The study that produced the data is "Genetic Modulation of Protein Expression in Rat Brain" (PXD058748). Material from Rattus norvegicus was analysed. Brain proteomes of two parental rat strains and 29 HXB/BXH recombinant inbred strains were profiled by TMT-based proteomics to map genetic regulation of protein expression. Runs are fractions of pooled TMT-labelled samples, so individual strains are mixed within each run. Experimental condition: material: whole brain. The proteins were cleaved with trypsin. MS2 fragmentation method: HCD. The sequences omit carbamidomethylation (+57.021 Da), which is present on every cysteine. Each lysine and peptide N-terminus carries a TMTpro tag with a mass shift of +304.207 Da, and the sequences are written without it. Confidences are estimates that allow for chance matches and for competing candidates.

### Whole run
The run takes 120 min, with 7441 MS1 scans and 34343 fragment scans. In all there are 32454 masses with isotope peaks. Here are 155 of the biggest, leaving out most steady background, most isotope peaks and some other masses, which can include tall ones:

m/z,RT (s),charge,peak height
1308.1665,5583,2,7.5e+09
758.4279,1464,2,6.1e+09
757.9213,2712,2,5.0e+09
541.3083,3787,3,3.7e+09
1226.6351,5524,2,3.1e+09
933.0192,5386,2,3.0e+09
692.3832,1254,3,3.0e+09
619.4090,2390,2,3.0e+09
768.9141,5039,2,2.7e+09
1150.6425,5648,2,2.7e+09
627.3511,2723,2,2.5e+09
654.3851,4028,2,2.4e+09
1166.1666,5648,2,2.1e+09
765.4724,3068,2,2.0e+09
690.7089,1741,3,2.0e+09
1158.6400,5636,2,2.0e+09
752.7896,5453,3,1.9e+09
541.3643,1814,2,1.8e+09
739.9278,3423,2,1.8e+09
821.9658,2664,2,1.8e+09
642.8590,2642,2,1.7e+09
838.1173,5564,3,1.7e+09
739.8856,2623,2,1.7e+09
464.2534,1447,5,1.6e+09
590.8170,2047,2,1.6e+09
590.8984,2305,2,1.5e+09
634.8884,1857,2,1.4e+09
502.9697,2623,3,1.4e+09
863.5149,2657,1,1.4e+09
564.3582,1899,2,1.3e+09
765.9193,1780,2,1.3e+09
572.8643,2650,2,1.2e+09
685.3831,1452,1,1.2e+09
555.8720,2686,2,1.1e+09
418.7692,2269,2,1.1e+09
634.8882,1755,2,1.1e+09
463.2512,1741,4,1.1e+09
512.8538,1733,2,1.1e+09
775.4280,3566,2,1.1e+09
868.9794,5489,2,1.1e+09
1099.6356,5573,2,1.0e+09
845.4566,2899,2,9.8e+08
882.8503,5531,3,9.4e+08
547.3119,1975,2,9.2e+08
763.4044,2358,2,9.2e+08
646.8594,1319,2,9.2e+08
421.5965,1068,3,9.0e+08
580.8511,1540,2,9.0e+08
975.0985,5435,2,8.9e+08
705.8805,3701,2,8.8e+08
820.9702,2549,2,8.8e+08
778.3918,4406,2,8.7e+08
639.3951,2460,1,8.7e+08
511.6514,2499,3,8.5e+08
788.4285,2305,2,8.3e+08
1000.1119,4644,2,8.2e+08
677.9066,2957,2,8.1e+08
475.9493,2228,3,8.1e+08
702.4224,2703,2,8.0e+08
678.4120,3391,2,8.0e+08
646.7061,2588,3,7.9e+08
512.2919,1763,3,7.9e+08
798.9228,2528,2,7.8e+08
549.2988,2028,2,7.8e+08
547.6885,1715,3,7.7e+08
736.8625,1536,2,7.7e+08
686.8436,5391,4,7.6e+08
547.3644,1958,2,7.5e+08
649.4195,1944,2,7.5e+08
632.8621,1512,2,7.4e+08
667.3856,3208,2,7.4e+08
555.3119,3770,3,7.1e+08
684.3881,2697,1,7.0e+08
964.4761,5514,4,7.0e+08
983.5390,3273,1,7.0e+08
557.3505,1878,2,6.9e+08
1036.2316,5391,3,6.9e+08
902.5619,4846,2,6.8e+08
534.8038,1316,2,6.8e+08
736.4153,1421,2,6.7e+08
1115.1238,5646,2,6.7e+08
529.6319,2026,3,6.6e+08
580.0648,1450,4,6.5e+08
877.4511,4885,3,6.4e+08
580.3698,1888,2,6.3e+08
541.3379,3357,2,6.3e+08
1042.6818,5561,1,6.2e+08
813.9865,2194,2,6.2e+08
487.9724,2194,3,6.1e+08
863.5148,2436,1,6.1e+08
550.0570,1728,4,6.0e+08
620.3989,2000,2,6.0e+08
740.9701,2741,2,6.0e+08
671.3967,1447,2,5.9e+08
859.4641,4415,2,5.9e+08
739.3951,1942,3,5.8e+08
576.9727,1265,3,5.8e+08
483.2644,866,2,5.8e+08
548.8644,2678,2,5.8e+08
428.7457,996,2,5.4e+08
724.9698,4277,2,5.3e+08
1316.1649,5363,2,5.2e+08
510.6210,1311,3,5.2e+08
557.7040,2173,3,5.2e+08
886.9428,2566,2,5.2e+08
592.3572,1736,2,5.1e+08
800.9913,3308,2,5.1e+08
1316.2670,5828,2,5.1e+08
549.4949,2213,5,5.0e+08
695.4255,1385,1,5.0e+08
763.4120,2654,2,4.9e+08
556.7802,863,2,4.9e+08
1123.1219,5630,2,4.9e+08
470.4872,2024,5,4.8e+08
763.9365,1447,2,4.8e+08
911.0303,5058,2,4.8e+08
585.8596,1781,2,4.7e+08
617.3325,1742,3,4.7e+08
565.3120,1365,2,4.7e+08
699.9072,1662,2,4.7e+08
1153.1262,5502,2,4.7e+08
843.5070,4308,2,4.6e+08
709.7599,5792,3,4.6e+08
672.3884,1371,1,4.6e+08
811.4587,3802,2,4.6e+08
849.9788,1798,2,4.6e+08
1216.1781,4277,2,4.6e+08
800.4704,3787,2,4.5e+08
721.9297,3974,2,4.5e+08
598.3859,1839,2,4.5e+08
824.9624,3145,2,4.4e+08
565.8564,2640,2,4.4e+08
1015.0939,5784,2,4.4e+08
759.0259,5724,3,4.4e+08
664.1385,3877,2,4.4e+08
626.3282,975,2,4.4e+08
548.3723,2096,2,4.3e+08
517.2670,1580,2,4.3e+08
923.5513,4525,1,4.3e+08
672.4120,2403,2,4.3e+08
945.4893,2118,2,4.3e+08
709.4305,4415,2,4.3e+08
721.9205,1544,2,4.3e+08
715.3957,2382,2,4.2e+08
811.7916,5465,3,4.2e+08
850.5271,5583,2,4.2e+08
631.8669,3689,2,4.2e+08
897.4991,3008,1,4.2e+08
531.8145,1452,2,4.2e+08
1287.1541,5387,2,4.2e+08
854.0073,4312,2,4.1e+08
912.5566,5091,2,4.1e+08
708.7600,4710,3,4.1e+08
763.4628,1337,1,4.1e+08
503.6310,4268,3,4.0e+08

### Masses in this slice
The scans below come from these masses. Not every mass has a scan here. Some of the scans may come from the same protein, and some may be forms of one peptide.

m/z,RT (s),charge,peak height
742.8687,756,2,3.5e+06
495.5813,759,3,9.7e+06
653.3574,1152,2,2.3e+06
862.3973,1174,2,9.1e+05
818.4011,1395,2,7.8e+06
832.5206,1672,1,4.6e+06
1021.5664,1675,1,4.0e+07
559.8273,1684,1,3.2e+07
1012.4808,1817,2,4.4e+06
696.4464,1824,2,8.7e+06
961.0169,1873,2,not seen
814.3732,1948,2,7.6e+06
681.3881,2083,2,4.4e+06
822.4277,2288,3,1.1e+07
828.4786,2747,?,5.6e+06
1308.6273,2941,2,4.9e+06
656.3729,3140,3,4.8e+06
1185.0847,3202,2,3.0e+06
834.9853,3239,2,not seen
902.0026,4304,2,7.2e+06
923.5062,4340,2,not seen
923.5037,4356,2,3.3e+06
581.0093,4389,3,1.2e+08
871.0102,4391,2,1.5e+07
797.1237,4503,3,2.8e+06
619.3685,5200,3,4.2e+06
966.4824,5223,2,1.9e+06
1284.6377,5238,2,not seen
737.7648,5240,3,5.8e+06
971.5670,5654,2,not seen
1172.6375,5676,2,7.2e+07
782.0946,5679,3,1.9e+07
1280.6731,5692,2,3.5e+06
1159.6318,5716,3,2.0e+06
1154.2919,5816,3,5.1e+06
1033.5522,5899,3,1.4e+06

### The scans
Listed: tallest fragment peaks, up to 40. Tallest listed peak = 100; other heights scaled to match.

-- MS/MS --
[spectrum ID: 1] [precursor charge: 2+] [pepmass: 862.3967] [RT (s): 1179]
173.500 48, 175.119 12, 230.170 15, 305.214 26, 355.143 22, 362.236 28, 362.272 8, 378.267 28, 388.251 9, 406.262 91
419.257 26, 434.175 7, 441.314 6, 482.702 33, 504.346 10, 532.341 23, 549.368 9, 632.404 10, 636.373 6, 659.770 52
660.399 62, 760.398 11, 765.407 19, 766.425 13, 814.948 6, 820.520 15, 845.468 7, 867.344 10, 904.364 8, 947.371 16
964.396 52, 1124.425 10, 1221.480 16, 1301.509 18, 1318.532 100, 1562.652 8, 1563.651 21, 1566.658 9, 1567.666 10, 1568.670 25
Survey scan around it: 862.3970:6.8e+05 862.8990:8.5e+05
Suggested sequence: TPPCPPSCSCTR
Conf.: 99%
From: Leucine-rich repeat LGI family, member 3 (Lgi3, D3ZN61)
What each peak is:
- 1318.532: y11
- 406.262: b1
- 659.770: y11++
- 964.396: y8
- 482.702: y8++
- 378.267: a1
- 305.214: cleaved tag
- 355.143: internal-PPC
- 1301.509: y11-NH3
- 947.371: y8-NH3
- 1221.480: y10
- 175.119: y1
- 760.398: b4
- 867.344: y7
- 1124.425: y9
- 434.175: y7++

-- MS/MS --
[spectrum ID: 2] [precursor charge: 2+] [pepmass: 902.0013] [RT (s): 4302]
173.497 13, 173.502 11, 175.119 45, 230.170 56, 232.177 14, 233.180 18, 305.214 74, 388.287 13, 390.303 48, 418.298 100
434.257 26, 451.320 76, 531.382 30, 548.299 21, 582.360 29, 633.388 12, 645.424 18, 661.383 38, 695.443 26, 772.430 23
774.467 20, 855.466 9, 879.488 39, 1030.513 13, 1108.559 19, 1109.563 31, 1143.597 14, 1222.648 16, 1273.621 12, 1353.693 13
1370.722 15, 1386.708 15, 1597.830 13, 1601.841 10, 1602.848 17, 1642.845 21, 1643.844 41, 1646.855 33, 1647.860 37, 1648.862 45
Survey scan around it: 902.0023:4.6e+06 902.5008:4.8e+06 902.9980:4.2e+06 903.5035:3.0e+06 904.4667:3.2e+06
Suggested sequence: ILNSCTDLMK
Conf.: 99%
From: Huntingtin interacting protein 1 related (Hip1r, F1LML7)
What each peak is:
- 418.298: b1
- 451.320: y1
- 305.214: cleaved tag
- 390.303: a1
- 531.382: b2
- 582.360: y2
- 695.443: y3
- 1108.559: b7
- 645.424: b3

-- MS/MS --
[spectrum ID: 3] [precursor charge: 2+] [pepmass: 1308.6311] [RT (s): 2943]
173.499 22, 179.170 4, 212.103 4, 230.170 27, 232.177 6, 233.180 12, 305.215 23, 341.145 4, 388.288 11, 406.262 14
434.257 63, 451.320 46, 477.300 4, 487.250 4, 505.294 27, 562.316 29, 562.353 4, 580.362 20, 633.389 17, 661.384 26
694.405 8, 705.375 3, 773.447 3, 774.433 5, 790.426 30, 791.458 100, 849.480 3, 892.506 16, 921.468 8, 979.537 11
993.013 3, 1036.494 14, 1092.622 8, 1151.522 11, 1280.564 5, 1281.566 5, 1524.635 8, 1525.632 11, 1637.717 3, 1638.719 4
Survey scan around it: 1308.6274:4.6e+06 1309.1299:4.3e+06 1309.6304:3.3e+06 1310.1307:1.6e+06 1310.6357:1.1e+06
Suggested sequence: EAGVEMDDEEDLSTPNEK
Conf.: 99%
From: Aspartate--tRNA ligase, cytoplasmic (Dars1, P15178)
What each peak is:
- 791.458: y4
- 434.257: b1
- 451.320: y1
- 790.426: b5
- 562.316: b3
- 505.294: b2
- 661.384: b4
- 305.215: cleaved tag
- 580.362: y2
- 633.389: a4
- 892.506: y5
- 406.262: a1
- 1036.494: b7
- 979.537: y6
- 1525.632: b11 iso1
- 1151.522: b8
- 694.405: y3
- 921.468: b6
- 1524.635: b11
- 1092.622: y7
- 1281.566: b9 iso1
- 1280.564: b9
- 774.433: y4-NH3
- 341.145: internal-PNE
- 562.353: y2-H2O
- 477.300: a2
- 1638.719: b12 iso1
- 212.103: internal-PN
- 773.447: y4-H2O
- 1637.717: b12

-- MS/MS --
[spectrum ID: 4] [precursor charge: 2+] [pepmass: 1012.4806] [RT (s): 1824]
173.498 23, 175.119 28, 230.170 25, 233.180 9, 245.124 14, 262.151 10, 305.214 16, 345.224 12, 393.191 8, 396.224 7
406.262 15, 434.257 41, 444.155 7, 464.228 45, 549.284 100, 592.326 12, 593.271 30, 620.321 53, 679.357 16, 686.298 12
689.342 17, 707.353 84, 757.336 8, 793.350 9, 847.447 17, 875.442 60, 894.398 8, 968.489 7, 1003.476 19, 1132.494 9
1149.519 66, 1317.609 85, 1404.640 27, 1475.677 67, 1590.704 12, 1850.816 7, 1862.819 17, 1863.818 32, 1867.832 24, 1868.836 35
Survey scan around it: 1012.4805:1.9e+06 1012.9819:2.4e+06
Suggested sequence: EDASPAPGTTAEEAMSR
Conf.: 99%
From: Large proline-rich protein BAG6 (Bag6, Q6MG49)
What each peak is:
- 549.284: b2
- 1317.609: y13
- 707.353: b4
- 1475.677: y15
- 1149.519: y11
- 875.442: b6
- 620.321: b3
- 464.228: y4
- 434.257: b1
- 593.271: y5
- 175.119: y1
- 1404.640: y14
- 1003.476: p-H2O++
- 689.342: b4-H2O
- 847.447: a6
- 305.214: cleaved tag
- 679.357: a4
- 406.262: a1
- 245.124: y2-NH3
- 1590.704: y16
- 592.326: a3
- 262.151: y2
- 1132.494: y11-NH3
- 793.350: y7
- 393.191: y3
- 894.398: y8

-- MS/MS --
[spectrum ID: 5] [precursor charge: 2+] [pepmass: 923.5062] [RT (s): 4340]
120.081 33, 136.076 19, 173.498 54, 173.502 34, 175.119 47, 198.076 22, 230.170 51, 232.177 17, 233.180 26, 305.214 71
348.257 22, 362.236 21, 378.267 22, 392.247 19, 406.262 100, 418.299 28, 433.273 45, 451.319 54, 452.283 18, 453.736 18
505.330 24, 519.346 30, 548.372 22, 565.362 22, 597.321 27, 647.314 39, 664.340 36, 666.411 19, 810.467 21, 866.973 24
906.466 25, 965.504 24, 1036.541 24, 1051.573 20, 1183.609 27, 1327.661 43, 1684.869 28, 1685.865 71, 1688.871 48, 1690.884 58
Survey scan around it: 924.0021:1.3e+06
Suggested sequence: TIGSFASTLPTYQR
Conf.: 99%
From: EFR3 homolog B (Efr3b, A0A8I5ZM57)
What each peak is:
- 406.262: b1
- 305.214: cleaved tag
- 175.119: y1
- 1327.661: y12
- 647.314: y5-NH3
- 664.340: y5
- 120.081: immonium F
- 519.346: b2
- 1183.609: y10
- 965.504: y8
- 1036.541: y9
- 378.267: a1
- 548.372: a3
- 810.467: b5
- 1051.573: b8-H2O
- 136.076: immonium Y

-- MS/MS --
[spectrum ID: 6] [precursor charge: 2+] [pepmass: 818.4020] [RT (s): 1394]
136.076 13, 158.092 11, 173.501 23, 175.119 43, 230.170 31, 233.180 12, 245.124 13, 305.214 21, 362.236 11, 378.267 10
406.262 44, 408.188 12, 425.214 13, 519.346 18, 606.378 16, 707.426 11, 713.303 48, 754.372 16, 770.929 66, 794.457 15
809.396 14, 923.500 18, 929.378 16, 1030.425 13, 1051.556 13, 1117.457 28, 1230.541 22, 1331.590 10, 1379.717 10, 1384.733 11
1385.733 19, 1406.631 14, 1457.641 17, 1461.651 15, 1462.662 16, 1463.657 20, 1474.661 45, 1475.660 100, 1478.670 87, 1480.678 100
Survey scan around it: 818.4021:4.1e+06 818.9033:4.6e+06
Suggested sequence: TLSTSEQCYSR
Conf.: 99%
From: Protein Shroom2 (Shroom2, Q7TP36)
What each peak is:
- 713.303: y5
- 406.262: b1
- 175.119: y1
- 1117.457: y9
- 1230.541: y10
- 305.214: cleaved tag
- 519.346: b2
- 923.500: b6
- 606.378: b3
- 929.378: y7
- 794.457: b5
- 809.396: p-H2O++
- 136.076: immonium Y
- 1051.556: b7
- 245.124: y2-NH3
- 1030.425: y8
- 425.214: y3
- 408.188: y3-NH3
- 158.092: y1-NH3
- 707.426: b4
- 378.267: a1

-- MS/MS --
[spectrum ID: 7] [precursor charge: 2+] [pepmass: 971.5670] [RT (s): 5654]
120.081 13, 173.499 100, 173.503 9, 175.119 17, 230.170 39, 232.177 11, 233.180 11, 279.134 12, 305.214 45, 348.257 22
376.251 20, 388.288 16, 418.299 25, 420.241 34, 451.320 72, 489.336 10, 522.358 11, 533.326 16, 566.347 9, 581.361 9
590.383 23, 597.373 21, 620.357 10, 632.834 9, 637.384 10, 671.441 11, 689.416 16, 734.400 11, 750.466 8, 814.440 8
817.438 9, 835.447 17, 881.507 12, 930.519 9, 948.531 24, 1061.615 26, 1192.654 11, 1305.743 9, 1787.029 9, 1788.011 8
Suggested sequence: DISNTLIMLADK
Conf.: 90%
From: Metastasis associated 1 family, member 3 (Mta3, A0A0G2JTK6)
What each peak is:
- 451.320: y1
- 305.214: cleaved tag
- 420.241: b1
- 1061.615: b7
- 948.531: b6
- 835.447: b5
- 533.326: b2
- 881.507: y5
- 1192.654: b8
- 734.400: b4
- 620.357: b3
- 637.384: y3
- 930.519: b6-H2O
- 566.347: y2
- 1305.743: b9
- 817.438: b5-H2O
- 750.466: y4

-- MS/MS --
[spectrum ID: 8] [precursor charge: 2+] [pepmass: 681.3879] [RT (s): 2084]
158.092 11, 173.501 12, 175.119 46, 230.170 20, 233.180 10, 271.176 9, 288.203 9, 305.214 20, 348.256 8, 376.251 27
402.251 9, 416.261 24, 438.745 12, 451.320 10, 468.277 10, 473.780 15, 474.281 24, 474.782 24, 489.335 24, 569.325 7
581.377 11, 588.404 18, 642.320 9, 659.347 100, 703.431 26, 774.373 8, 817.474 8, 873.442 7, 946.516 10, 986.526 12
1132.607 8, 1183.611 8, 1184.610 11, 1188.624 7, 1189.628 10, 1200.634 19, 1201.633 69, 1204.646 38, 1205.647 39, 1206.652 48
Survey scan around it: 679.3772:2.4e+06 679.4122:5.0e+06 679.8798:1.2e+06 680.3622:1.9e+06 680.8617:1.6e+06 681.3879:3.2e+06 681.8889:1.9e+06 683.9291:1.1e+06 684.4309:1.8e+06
Suggested sequence: ALVDNEQLR
Conf.: 99%
From: Huntingtin interacting protein 1 related (Hip1r, F1LML7)
What each peak is:
- 659.347: y5
- 175.119: y1
- 376.251: b1
- 703.431: b4
- 489.335: b2
- 416.261: y3
- 305.214: cleaved tag
- 588.404: b3
- 986.526: y8
- 158.092: y1-NH3
- 946.516: b6
- 271.176: y2-NH3
- 288.203: y2
- 642.320: y5-NH3
- 817.474: b5
- 348.256: a1
- 774.373: y6
- 873.442: y7

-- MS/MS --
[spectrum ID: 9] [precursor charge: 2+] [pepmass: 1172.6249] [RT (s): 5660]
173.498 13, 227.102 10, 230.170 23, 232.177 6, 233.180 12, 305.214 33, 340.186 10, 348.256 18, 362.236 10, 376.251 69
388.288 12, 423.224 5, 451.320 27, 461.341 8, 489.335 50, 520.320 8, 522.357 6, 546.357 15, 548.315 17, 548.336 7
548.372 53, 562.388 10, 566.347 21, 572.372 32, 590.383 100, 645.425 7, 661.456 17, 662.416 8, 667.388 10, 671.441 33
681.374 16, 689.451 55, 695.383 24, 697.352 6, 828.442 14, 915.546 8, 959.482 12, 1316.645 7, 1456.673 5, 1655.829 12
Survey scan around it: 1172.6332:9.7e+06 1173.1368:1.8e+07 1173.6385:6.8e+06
Suggested sequence: GWFPSSMTEEILNPK
Conf.: 99%
From: Ephexin-1 (Ngef, Q5BKC9)
What each peak is:
- 548.372: y2
- 305.214: cleaved tag
- 451.320: y1
- 695.383: b3
- 548.315: b2
- 681.374: y9-NH3++
- 667.388: a3
- 362.236: b1
- 662.416: y3
- 520.320: a2
- 1456.673: b10

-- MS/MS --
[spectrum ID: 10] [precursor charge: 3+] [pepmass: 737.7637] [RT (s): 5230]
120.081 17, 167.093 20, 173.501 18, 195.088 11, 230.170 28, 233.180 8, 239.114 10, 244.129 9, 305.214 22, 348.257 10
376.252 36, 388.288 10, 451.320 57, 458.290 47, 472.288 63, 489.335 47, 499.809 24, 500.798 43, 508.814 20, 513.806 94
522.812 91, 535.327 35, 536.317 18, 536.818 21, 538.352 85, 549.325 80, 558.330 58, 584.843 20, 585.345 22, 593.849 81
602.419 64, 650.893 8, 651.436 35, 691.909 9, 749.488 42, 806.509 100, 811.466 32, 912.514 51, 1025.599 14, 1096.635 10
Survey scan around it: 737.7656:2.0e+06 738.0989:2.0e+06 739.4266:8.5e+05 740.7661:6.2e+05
Suggested sequence: ALLFGHTAAITCLSK
Conf.: 99%
From: WD repeat-containing protein 7 (Wdr7, Q9ERH3)
What each peak is:
- 806.509: b5
- 513.806: b7-H2O++
- 522.812: b7++
- 538.352: y2
- 593.849: b9++
- 549.325: b8-H2O++
- 602.419: b3
- 472.288: b6++
- 558.330: b8++
- 451.320: y1
- 912.514: y5
- 489.335: b2
- 749.488: b4
- 376.252: b1
- 651.436: y3
- 811.466: y4
- 585.345: b9-H2O++ iso1
- 305.214: cleaved tag
- 167.093: internal-GH-CO
- 584.843: b9-H2O++
- 120.081: immonium F
- 1025.599: y6
- 195.088: internal-GH
- 348.257: a1
- 239.114: internal-HT
- 1096.635: y7
- 691.909: b11-H2O++
- 244.129: internal-TAA

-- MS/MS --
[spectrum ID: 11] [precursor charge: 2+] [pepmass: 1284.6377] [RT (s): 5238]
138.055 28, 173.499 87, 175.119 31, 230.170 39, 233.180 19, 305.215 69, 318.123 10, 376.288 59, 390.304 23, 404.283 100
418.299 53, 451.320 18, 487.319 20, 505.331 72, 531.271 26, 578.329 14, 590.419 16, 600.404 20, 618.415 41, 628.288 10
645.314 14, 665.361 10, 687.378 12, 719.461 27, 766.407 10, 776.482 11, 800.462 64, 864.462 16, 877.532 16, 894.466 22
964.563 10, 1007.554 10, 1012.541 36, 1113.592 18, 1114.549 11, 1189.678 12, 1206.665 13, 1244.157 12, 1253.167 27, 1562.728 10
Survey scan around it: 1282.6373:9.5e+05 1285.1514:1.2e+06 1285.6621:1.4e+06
Suggested sequence: LCSTQLSLSCPLCVNPVCR
Conf.: 99%
From: Ferrochelatase (Fech, A0A8I6GEM4)
What each peak is:
- 305.215: cleaved tag
- 418.299: b1
- 175.119: y1
- 531.271: y4
- 390.304: a1
- 894.466: b5
- 645.314: y5
- 578.329: b2
- 1114.549: y9
- 318.123: y2-NH3
- 766.407: b4
- 665.361: b3
- 628.288: y5-NH3
- 1007.554: b6

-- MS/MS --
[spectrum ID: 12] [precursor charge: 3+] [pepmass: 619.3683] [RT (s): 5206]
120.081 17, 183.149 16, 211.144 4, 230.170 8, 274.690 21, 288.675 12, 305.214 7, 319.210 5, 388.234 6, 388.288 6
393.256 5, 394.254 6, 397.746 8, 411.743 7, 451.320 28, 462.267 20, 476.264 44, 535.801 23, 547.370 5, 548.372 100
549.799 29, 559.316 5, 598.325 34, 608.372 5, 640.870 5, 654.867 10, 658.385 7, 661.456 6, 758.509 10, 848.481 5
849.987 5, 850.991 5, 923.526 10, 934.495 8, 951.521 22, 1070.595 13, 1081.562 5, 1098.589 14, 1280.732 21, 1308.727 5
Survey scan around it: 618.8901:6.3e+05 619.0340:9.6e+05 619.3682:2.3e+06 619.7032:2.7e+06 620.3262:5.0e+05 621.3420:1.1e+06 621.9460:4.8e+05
Suggested sequence: RDVFEFPLPK
Conf.: 99%
From: Ankyrin repeat domain-containing protein 34A (Ankrd34a, Q5BJT1)
What each peak is:
- 548.372: y2
- 476.264: b5++
- 598.325: b7++
- 549.799: b6++
- 451.320: y1
- 951.521: b5
- 274.690: y2++
- 1280.732: a8
- 120.081: immonium F
- 183.149: internal-PL-CO
- 1098.589: b6
- 1070.595: a6
- 288.675: b2++
- 654.867: b8++
- 923.526: a5
- 758.509: y4
- 934.495: b5-NH3
- 305.214: cleaved tag
- 658.385: b3-NH3
- 411.743: b4++
- 661.456: y3
- 1308.727: b8
- 559.316: b2-NH3
- 1081.562: b6-NH3
- 211.144: internal-PL

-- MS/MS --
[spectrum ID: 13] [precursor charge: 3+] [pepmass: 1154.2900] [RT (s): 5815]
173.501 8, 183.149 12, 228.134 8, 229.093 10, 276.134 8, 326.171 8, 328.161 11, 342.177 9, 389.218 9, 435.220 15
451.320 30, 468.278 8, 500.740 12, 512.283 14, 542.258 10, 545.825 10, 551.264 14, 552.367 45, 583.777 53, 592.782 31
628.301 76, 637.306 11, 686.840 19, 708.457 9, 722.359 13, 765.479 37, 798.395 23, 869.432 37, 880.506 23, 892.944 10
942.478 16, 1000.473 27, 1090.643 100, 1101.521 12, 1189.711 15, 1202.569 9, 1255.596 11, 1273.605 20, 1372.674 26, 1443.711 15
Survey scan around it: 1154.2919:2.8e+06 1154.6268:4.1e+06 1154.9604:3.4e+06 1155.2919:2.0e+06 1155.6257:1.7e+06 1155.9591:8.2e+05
Suggested sequence: YNTDAMTTAVALNNVQFLVPIDGGVTK
Conf.: 99%
From: SH3-containing GRB2-like protein 3-interacting protein 1 (Sgip1, A0ABK0LMG1)
What each peak is:
- 1090.643: y8
- 552.367: y2
- 765.479: y5
- 869.432: b5
- 451.320: y1
- 1000.473: b6
- 1372.674: b10
- 798.395: b4
- 880.506: y6
- 1273.605: b9
- 1189.711: y9
- 1443.711: b11
- 1101.521: b7
- 328.161: internal-NNV
- 1255.596: b9-H2O
- 545.825: y8++
- 229.093: internal-NN
- 389.218: internal-QFL
- 708.457: y4
- 1202.569: b8
- 342.177: internal-LNN
- 468.278: b1
- 276.134: internal-QF
- 326.171: internal-PID
- 228.134: internal-LN

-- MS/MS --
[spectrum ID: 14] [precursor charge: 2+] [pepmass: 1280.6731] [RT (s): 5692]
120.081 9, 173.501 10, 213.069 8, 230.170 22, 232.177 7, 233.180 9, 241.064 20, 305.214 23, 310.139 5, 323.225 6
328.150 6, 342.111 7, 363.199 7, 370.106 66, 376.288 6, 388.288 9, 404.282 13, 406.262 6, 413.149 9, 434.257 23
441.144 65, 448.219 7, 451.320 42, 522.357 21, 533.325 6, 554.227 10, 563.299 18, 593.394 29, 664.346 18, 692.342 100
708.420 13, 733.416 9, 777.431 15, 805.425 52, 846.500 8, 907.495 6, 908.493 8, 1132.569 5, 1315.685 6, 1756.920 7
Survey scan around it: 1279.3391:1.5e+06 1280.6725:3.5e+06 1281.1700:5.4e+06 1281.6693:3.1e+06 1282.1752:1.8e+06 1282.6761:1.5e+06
Suggested sequence: EEEIPETISFEMLDAAK
Conf.: 99%
From: Protein FAM162A (Fam162a, Q4QQV3)
What each peak is:
- 692.342: b3
- 805.425: b4
- 451.320: y1
- 593.394: y3
- 305.214: cleaved tag
- 434.257: b1
- 522.357: y2
- 664.346: a3
- 563.299: b2
- 777.431: a4
- 708.420: y4
- 120.081: immonium F
- 1315.685: y9
- 328.150: internal-PET
- 406.262: a1
- 1132.569: b7
- 310.139: internal-PET-H2O

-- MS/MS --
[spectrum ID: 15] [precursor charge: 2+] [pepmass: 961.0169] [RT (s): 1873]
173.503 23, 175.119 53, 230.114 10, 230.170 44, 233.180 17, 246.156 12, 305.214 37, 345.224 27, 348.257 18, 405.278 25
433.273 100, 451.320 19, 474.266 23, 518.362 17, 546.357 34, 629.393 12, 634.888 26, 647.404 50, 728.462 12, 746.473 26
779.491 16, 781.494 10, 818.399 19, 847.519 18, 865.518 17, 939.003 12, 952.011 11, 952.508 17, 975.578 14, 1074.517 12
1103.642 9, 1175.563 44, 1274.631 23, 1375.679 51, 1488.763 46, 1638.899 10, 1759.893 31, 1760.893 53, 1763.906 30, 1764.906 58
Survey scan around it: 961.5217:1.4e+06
Suggested sequence: QLTVTQQSQEEVAR
Conf.: 99%
From: Huntingtin interacting protein 1 related (Hip1r, F1LML7)
What each peak is:
- 433.273: b1
- 175.119: y1
- 1375.679: y12
- 647.404: b3
- 1488.763: y13
- 1175.563: y10
- 305.214: cleaved tag
- 546.357: b2
- 345.224: y3
- 746.473: b4
- 405.278: a1
- 474.266: y4
- 1274.631: y11
- 818.399: y7
- 847.519: b5
- 952.508: p-NH3++
- 518.362: a2
- 975.578: b6
- 629.393: b3-H2O
- 246.156: y2
- 1074.517: y9
- 728.462: b4-H2O
- 952.011: p-H2O++
- 230.114: internal-TQ
- 1103.642: b7

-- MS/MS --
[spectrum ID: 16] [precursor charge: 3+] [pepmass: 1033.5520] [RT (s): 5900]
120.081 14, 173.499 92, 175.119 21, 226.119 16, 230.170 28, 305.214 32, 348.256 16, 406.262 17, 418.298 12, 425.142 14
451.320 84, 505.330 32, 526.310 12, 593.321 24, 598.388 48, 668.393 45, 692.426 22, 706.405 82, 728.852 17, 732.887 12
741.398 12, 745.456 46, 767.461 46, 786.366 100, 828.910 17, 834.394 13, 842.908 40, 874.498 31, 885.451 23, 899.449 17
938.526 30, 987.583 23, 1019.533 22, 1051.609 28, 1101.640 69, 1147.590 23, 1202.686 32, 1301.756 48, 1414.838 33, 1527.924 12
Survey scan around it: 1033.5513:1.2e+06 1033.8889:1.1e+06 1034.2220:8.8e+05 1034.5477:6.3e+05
Suggested sequence: NSSLPSEQHGDDLIVTPFAQVLASLR
Conf.: 90%
From: 3',5'-cyclic-AMP phosphodiesterase 4B (Pde4b, P14646)
What each peak is:
- 786.366: b12++
- 706.405: b4
- 1101.640: y10
- 1301.756: y12
- 842.908: b13++
- 1414.838: y13
- 1202.686: y11
- 305.214: cleaved tag
- 593.321: b3
- 1147.590: b8
- 1019.533: b7
- 175.119: y1
- 899.449: b14++
- 728.852: b11++
- 120.081: immonium F
- 425.142: internal-HGDD
- 834.394: b13-NH3++
- 1527.924: y14

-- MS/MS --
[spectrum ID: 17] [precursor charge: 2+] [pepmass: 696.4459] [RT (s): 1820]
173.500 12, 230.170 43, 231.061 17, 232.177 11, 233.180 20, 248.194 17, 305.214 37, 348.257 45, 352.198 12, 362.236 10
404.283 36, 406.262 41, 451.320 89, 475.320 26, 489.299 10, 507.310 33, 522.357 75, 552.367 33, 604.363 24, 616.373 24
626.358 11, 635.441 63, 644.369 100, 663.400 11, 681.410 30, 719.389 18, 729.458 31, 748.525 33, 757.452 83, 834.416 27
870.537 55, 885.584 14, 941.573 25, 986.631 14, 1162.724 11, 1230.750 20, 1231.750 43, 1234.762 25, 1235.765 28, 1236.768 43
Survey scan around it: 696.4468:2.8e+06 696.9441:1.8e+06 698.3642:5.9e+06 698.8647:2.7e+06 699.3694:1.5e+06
Suggested sequence: TTHLLAK
Conf.: 80%
Lower-ranked matches: TTHLIAK (15%)
Mass alone cannot separate the I and L versions.
From: Short chain dehydrogenase/reductase family 39U, member 1 (Sdr39u1, A0A8I6AMY4)
What each peak is for the leading candidate:
- 644.369: b3
- 451.320: y1
- 757.452: b4
- 522.357: y2
- 635.441: y3
- 870.537: b5
- 406.262: b1
- 305.214: cleaved tag
- 748.525: y4
- 507.310: b2
- 729.458: a4
- 941.573: b6
- 616.373: a3
- 885.584: y5
- 986.631: y6
- 352.198: internal-THL
- 626.358: b3-H2O
- 489.299: b2-H2O

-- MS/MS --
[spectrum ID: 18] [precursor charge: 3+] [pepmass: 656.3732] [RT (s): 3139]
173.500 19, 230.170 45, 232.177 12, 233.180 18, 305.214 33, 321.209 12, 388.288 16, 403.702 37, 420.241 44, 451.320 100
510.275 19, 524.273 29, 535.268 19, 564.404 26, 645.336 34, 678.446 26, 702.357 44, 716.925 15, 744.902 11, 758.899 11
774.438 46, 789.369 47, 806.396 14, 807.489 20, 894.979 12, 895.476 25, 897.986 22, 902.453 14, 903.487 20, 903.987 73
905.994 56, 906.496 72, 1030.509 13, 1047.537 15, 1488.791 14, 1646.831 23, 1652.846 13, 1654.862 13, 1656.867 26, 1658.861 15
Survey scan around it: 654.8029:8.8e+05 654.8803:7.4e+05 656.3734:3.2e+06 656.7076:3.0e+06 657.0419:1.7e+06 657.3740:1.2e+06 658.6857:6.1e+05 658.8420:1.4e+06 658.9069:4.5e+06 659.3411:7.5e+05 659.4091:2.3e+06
Suggested sequence: DDRDLQIENLK
Conf.: 99%
From: Huntingtin interacting protein 1 related (Hip1r, F1LML7)
What each peak is:
- 451.320: y1
- 789.369: b4-NH3
- 774.438: y10++
- 420.241: b1
- 702.357: b9++
- 403.702: b4++
- 645.336: b8++
- 305.214: cleaved tag
- 524.273: b6++
- 678.446: y3
- 564.404: y2
- 807.489: y4
- 535.268: b2
- 716.925: y9++
- 1047.537: b6
- 806.396: b4
- 902.453: b5-NH3
- 1030.509: b6-NH3
- 758.899: b10++

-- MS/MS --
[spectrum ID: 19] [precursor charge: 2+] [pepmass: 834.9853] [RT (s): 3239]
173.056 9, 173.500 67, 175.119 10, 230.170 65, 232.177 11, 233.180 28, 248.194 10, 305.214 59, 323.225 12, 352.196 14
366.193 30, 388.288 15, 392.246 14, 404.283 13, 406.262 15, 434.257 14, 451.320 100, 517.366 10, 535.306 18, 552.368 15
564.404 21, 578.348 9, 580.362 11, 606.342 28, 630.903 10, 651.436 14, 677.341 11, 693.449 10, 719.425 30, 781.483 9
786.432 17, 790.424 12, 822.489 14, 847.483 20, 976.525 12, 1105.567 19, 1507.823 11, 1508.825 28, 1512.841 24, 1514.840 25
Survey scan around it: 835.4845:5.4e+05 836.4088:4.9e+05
Suggested sequence: TEALQEELK
Conf.: 99%
From: MTCL family member 3 (Mtcl3, A0ABK0L8H3)
What each peak is:
- 451.320: y1
- 305.214: cleaved tag
- 719.425: b4
- 606.342: b3
- 564.404: y2
- 847.483: b5
- 1105.567: b7
- 535.306: b2
- 406.262: b1
- 822.489: y4
- 976.525: b6
- 693.449: y3
- 578.348: a3

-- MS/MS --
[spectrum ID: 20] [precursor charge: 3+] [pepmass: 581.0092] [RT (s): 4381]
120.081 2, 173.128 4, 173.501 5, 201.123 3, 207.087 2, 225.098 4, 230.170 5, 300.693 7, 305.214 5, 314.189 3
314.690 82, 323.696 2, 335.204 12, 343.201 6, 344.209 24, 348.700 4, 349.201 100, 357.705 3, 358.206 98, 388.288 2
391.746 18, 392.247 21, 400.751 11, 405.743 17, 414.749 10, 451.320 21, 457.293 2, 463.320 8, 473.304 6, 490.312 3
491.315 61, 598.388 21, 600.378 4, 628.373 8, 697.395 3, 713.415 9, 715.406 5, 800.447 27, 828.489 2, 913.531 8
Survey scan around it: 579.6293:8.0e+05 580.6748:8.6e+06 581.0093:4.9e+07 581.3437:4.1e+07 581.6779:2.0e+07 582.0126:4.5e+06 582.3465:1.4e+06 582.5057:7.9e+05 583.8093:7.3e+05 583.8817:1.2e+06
Suggested sequence: SVHSLISDFK
Conf.: 99%
From: Syntaxin-binding protein 1 (Stxbp1, P61765)
What each peak is:
- 349.201: b4-H2O++
- 358.206: b4++
- 314.690: b3++
- 491.315: b2
- 800.447: y4
- 598.388: y2
- 392.247: b1
- 451.320: y1
- 405.743: b5-H2O++
- 414.749: b5++
- 713.415: y3
- 628.373: b3
- 463.320: a2
- 913.531: y5
- 473.304: b2-H2O
- 715.406: b4
- 305.214: cleaved tag
- 348.700: y3-NH3++
- 173.128: internal-SL-CO
- 225.098: internal-HS
- 600.378: a3
- 201.123: internal-SL
- 697.395: b4-H2O
- 828.489: b5
- 207.087: internal-HS-H2O
- 120.081: immonium F

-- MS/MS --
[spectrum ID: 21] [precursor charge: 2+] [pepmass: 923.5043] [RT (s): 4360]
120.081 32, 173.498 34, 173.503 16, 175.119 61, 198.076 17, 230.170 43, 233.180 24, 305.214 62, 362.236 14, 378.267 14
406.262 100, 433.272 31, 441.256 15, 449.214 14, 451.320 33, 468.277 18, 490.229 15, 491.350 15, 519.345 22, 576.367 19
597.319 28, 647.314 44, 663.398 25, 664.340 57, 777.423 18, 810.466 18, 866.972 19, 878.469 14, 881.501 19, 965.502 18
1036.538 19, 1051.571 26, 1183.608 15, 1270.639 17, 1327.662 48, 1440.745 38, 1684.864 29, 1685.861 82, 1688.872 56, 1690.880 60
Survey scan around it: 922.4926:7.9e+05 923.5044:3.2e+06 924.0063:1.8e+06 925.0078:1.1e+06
Same precursor as scan 5 and at about the same time. Shared peaks include scan 5's b2, b5, y1, y5, y8, y9, y10 and y12.
Suggested sequence: TIGSFASTLPTYQR
Conf.: 99%
From: EFR3 homolog B (Efr3b, A0A8I5ZM57)
What each peak is:
- 406.262: b1
- 305.214: cleaved tag
- 175.119: y1
- 664.340: y5
- 1327.662: y12
- 647.314: y5-NH3
- 1440.745: y13
- 120.081: immonium F
- 1051.571: b8-H2O
- 663.398: b4
- 519.345: b2
- 1036.538: y9
- 576.367: b3
- 881.501: b6
- 810.466: b5
- 965.502: y8
- 777.423: y6
- 1270.639: y11
- 491.350: a2
- 490.229: internal-PTYQ
- 1183.608: y10
- 378.267: a1
- 878.469: y7
- 449.214: y3-NH3

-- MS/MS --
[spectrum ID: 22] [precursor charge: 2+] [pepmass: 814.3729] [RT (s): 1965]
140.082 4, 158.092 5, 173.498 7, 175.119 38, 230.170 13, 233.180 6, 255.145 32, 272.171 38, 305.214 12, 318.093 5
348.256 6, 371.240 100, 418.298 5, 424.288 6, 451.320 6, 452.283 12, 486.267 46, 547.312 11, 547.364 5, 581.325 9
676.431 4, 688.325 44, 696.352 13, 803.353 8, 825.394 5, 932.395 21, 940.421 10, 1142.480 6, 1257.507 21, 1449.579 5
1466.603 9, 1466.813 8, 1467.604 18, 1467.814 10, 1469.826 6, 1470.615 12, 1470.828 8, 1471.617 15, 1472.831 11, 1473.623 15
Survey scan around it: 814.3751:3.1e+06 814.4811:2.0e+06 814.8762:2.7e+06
Suggested sequence: FEDEDSDDVPR
Conf.: 99%
From: RNA-binding protein 25 (Rbm25, A0A8I6GMR5)
What each peak is:
- 371.240: y3
- 486.267: y4
- 688.325: y6
- 272.171: y2
- 175.119: y1
- 255.145: y2-NH3
- 932.395: y8
- 1257.507: b8
- 696.352: b3
- 452.283: b1
- 305.214: cleaved tag
- 940.421: b5
- 581.325: b2
- 803.353: y7
- 1142.480: b7
- 424.288: a1
- 318.093: internal-DSD
- 158.092: y1-NH3
- 825.394: b4

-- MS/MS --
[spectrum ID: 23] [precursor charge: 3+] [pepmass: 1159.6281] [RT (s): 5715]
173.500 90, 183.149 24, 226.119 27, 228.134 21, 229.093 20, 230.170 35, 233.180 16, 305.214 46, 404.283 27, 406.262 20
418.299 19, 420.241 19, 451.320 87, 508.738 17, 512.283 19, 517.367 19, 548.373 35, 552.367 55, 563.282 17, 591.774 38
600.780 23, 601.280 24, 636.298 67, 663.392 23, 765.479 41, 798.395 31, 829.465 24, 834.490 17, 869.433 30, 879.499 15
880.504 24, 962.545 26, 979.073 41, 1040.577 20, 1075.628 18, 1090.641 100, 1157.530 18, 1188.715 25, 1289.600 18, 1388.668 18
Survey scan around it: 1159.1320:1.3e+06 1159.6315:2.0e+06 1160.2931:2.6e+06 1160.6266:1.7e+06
Relative to scan 13, the neutral mass is about 16.01 Da heavier. Recurring here: that scan's b4, b5, y1, y2, y5, y6 and y8. Moved by the same mass: scan 13's b9 to 1289.600, b10 to 1388.668.
Suggested sequence: YNTDAM[+15.9949]TTAVALNNVQFLVPIDGGVTK
Conf.: 90%
From: SH3-containing GRB2-like protein 3-interacting protein 1 (Sgip1, A0ABK0LMG1)
What each peak is:
- 1090.641: y8
- 451.320: y1
- 552.367: y2
- 305.214: cleaved tag
- 765.479: y5
- 798.395: b4
- 869.433: b5
- 880.504: y6
- 1388.668: b10
- 1289.600: b9

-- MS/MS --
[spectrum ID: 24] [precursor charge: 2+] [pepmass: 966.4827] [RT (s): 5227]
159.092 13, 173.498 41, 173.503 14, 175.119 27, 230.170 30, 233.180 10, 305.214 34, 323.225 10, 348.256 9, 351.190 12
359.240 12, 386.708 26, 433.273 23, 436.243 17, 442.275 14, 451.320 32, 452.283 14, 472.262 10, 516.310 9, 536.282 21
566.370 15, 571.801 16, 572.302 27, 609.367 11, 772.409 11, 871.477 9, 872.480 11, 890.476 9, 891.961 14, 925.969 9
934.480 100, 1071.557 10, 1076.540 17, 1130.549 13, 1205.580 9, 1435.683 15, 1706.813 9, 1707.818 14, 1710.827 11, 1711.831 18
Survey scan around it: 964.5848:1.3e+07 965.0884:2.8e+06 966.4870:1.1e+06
Suggested sequence: QM[+15.9949]FEGEMASLEALR
Conf.: 90%
From: protein-ribulosamine 3-kinase (Fn3k, D3ZZU8)
What each peak is:
- 934.480: p-CH4SO++
- 305.214: cleaved tag
- 175.119: y1
- 433.273: b1
- 1076.540: y10
- 1435.683: y13-CH4SO
- 359.240: y3
- 890.476: y8
- 516.310: b2-CH4SO
- 1205.580: y11

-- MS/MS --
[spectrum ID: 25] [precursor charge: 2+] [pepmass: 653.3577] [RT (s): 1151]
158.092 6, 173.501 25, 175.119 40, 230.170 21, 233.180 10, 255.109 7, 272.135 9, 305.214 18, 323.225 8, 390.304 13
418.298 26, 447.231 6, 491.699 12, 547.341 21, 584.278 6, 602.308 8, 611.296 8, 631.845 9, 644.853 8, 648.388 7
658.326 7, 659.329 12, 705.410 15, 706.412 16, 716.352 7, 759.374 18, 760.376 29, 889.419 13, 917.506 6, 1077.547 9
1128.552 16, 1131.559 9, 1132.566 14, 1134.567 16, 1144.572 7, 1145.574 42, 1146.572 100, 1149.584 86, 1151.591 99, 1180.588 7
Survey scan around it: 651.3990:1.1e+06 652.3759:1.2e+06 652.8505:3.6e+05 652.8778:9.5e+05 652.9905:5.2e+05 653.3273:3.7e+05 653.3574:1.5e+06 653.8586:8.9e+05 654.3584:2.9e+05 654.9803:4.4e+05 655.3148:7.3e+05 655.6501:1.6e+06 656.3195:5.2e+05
Suggested sequence: LETGPGGTNR
Conf.: 99%
From: NHS-like 2 (Nhsl2, A0ABK0LAX7)
What each peak is:
- 175.119: y1
- 418.298: b1
- 547.341: b2
- 759.374: y8
- 305.214: cleaved tag
- 705.410: b4
- 390.304: a1
- 272.135: y2-NH3
- 658.326: y7
- 648.388: b3
- 447.231: y4
- 158.092: y1-NH3
- 584.278: y6-NH3

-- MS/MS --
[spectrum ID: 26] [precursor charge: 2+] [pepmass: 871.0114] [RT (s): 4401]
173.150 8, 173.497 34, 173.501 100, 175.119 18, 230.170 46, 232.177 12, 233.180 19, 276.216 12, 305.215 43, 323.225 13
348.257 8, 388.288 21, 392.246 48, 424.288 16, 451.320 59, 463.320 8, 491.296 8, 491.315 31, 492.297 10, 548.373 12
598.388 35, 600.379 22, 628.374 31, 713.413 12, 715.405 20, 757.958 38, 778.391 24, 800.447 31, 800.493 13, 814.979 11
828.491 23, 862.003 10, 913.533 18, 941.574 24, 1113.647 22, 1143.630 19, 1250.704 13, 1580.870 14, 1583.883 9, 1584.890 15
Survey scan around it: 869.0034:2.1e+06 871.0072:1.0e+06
The same neutral mass as scan 20, in a different charge state and at about the same time. The peaks in common include scan 20's b3, b4, b5, y1, y2, y3, y4 and y5.
Suggested sequence: SVHSLISDFK
Conf.: 99%
From: Syntaxin-binding protein 1 (Stxbp1, P61765)
What each peak is:
- 451.320: y1
- 392.246: b1
- 305.215: cleaved tag
- 598.388: y2
- 628.374: b3
- 800.447: y4
- 491.315: b2
- 941.574: b6
- 828.491: b5
- 600.379: a3
- 1113.647: y7
- 715.405: b4
- 1143.630: b8
- 913.533: y5
- 800.493: a5
- 1250.704: y8
- 713.413: y3
- 862.003: p-H2O++
- 463.320: a2

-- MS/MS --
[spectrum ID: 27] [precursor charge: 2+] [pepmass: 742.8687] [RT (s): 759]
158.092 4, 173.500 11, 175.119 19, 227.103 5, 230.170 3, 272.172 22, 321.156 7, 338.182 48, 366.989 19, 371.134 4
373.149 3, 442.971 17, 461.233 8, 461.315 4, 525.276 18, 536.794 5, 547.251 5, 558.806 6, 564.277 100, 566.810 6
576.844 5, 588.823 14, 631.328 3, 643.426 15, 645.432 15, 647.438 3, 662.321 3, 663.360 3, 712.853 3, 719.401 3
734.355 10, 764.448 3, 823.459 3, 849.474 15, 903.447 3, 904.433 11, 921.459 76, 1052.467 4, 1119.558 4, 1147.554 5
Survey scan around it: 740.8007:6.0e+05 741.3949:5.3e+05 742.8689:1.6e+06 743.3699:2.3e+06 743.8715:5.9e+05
Suggested sequence: REESDPEYR
Conf.: 98%
From: WD repeat-containing protein 7 (Wdr7, Q9ERH3)
What each peak is:
- 564.277: y4
- 921.459: b5
- 338.182: y2
- 175.119: y1
- 904.433: b5-NH3
- 734.355: p-NH3++
- 461.233: b5++
- 321.156: y2-NH3
- 547.251: y4-NH3
- 1147.554: b7
- 227.103: internal-PE
- 1119.558: a7
- 158.092: y1-NH3
- 461.315: b1
- 719.401: b3
- 903.447: b5-H2O

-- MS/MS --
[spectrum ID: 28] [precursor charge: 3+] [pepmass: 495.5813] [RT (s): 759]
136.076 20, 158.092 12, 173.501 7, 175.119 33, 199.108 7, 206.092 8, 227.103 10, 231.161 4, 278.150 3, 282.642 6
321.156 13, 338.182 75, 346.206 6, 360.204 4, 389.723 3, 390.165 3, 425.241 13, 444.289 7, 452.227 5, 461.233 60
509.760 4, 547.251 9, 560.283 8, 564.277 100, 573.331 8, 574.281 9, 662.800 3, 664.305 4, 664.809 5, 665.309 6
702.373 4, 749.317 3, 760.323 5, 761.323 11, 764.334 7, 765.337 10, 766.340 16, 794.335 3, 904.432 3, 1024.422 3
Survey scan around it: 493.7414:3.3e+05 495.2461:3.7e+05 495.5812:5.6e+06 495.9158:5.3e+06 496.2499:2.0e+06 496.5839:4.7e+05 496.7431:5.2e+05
The same neutral mass as scan 27, at another charge and at about the same time. The peaks in common include scan 27's b5++, y1, y2 and y4.
Suggested sequence: REESDPEYR
Conf.: 99%
From: WD repeat-containing protein 7 (Wdr7, Q9ERH3)
What each peak is:
- 564.277: y4
- 338.182: y2
- 461.233: b5++
- 175.119: y1
- 136.076: immonium Y
- 766.340: y6
- 321.156: y2-NH3
- 158.092: y1-NH3
- 227.103: internal-PE
- 547.251: y4-NH3
- 574.281: b7++
- 573.331: b2-NH3
- 199.108: internal-PE-CO
- 282.642: y4++
- 452.227: b5-H2O++
- 509.760: b6++
- 231.161: b1++
- 702.373: b3-NH3
- 360.204: b3++
- 1024.422: y8
- 904.432: b5-NH3
- 390.165: internal-PEY

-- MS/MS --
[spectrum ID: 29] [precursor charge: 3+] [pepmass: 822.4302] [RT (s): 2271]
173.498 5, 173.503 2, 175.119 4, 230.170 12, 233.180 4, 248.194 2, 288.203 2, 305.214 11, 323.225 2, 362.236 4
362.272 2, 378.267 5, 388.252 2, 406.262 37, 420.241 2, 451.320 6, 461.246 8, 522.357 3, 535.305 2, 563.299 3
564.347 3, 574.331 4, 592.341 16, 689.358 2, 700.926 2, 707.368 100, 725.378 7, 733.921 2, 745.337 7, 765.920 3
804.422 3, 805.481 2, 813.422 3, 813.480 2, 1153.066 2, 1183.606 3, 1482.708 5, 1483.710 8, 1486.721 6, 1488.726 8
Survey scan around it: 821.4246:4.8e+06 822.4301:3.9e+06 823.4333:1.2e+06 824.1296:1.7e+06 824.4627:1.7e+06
Suggested sequence: EEPPRDDAAVETAEEAK
Conf.: 35%
Lower-ranked matches: DTAFTRSLGLMQDHHYIR (30%)
More than one peptide fits the precursor and some of the fragments.
From: Biogenesis of lysosome-related organelles complex-1 subunit 2 (Bloc1s2, Q32WR5), if the peptide is right
What each peak is for the leading candidate:
- 406.262: a1
- 305.214: cleaved tag
- 451.320: y1
- 522.357: y2
- 563.299: b2
- 535.305: a2

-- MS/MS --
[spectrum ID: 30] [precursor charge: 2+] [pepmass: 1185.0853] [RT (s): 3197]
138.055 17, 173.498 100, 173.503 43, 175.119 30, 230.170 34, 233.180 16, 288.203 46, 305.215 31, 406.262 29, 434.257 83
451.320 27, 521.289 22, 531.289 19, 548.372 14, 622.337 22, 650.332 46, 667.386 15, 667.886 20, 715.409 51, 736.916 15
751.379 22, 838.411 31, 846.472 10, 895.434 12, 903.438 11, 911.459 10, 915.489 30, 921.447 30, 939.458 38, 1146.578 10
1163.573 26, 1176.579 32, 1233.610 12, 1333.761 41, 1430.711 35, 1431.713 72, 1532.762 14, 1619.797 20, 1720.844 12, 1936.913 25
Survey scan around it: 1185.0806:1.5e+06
Suggested sequence: ESETSTPTSTEAEALGGELR
Conf.: 99%
From: FERM domain containing 5 (Frmd5, A0ABK0LPZ1)
What each peak is:
- 434.257: b1
- 715.409: y7
- 650.332: b3
- 288.203: y2
- 939.458: b6
- 1430.711: y14
- 1176.579: p-NH3++
- 838.411: b5
- 305.215: cleaved tag
- 921.447: b6-H2O
- 915.489: y9
- 175.119: y1
- 406.262: a1
- 751.379: b4
- 521.289: b2
- 622.337: a3
- 531.289: y5
- 911.459: a6

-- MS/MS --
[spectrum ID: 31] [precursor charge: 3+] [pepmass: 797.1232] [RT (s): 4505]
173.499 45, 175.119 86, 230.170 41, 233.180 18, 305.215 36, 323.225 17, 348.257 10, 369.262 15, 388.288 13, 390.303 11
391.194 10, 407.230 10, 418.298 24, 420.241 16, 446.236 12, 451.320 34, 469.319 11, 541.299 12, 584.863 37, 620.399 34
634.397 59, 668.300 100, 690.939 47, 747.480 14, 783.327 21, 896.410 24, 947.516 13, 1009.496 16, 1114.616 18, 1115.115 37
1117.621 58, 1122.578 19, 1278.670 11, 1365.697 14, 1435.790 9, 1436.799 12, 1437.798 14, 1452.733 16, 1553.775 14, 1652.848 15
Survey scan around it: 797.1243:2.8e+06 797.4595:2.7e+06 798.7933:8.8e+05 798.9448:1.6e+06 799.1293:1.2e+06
Suggested sequence: KVTSSGVLLLDNYTDR
Conf.: 99%
From: 3',5'-cyclic-AMP phosphodiesterase 4B (Pde4b, P14646)
What each peak is:
- 668.300: y5
- 175.119: y1
- 634.397: b7++
- 690.939: b8++
- 584.863: b6++
- 305.215: cleaved tag
- 896.410: y7
- 783.327: y6
- 1122.578: y9
- 1452.733: y13
- 1009.496: y8
- 369.262: b1++
- 1652.848: y15
- 747.480: b9++
- 1553.775: y14
- 1365.697: y12
- 469.319: b3++
- 1278.670: y11
- 391.194: y3

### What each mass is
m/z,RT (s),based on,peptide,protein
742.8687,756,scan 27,REESDPEYR,Wdr7
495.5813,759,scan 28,REESDPEYR,Wdr7
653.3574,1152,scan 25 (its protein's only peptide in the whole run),LETGPGGTNR,Nhsl2 (rests on one peptide)
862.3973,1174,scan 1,TPPCPPSCSCTR,Lgi3
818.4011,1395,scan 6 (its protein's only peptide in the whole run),TLSTSEQCYSR,Shroom2 (rests on one peptide)
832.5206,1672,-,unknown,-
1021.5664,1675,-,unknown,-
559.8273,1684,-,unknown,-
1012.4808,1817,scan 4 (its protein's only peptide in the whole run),EDASPAPGTTAEEAMSR,Bag6 (rests on one peptide)
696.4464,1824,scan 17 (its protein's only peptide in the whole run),TTHLLAK (I or L uncertain),Sdr39u1 (rests on one peptide)
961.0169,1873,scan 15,QLTVTQQSQEEVAR,Hip1r
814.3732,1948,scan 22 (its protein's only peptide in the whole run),FEDEDSDDVPR,Rbm25 (rests on one peptide)
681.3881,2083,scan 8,ALVDNEQLR,Hip1r
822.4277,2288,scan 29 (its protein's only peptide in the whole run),EEPPRDDAAVETAEEAK (only a guess),"Bloc1s2, if the peptide is right (rests on one peptide)"
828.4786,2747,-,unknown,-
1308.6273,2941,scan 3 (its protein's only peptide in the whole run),EAGVEMDDEEDLSTPNEK,Dars1 (rests on one peptide)
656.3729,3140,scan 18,DDRDLQIENLK,Hip1r
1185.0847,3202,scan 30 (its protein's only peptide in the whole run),ESETSTPTSTEAEALGGELR,Frmd5 (rests on one peptide)
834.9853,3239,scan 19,TEALQEELK,Mtcl3
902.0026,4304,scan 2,ILNSCTDLMK,Hip1r
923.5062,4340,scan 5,TIGSFASTLPTYQR,Efr3b
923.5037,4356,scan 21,TIGSFASTLPTYQR,Efr3b
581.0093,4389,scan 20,SVHSLISDFK,Stxbp1
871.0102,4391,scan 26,SVHSLISDFK,Stxbp1
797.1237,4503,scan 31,KVTSSGVLLLDNYTDR,Pde4b
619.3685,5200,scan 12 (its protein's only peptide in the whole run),RDVFEFPLPK,Ankrd34a (rests on one peptide)
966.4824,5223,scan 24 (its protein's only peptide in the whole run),QM[+15.9949]FEGEMASLEALR,Fn3k (rests on one peptide)
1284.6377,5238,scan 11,LCSTQLSLSCPLCVNPVCR,Fech
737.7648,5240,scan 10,ALLFGHTAAITCLSK,Wdr7
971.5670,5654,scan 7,DISNTLIMLADK,Mta3
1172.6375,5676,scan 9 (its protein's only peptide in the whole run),GWFPSSMTEEILNPK,Ngef (rests on one peptide)
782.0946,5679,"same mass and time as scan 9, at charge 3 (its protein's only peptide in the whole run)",GWFPSSMTEEILNPK,Ngef (rests on one peptide)
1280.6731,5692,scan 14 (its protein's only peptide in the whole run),EEEIPETISFEMLDAAK,Fam162a (rests on one peptide)
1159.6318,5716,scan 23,YNTDAM[+15.9949]TTAVALNNVQFLVPIDGGVTK,Sgip1
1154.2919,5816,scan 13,YNTDAMTTAVALNNVQFLVPIDGGVTK,Sgip1
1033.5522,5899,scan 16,NSSLPSEQHGDDLIVTPFAQVLASLR,Pde4b

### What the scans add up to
- Scans 2, 8, 15 and 18: 4 peptides of Huntingtin interacting protein 1 related (Hip1r, F1LML7). These scans cover residues 351-361, 406-414, 475-488 and 824-833 of its 1073 residues.
- Scans 10, 27 and 28: 2 peptides of WD repeat-containing protein 7 (Wdr7, Q9ERH3). These scans cover residues 58-72 and 773-781 of its 1488 residues.
- Scans 16 and 31: 2 peptides of 3',5'-cyclic-AMP phosphodiesterase 4B (Pde4b, P14646). These scans cover residues 152-177 and 537-552 of its 736 residues.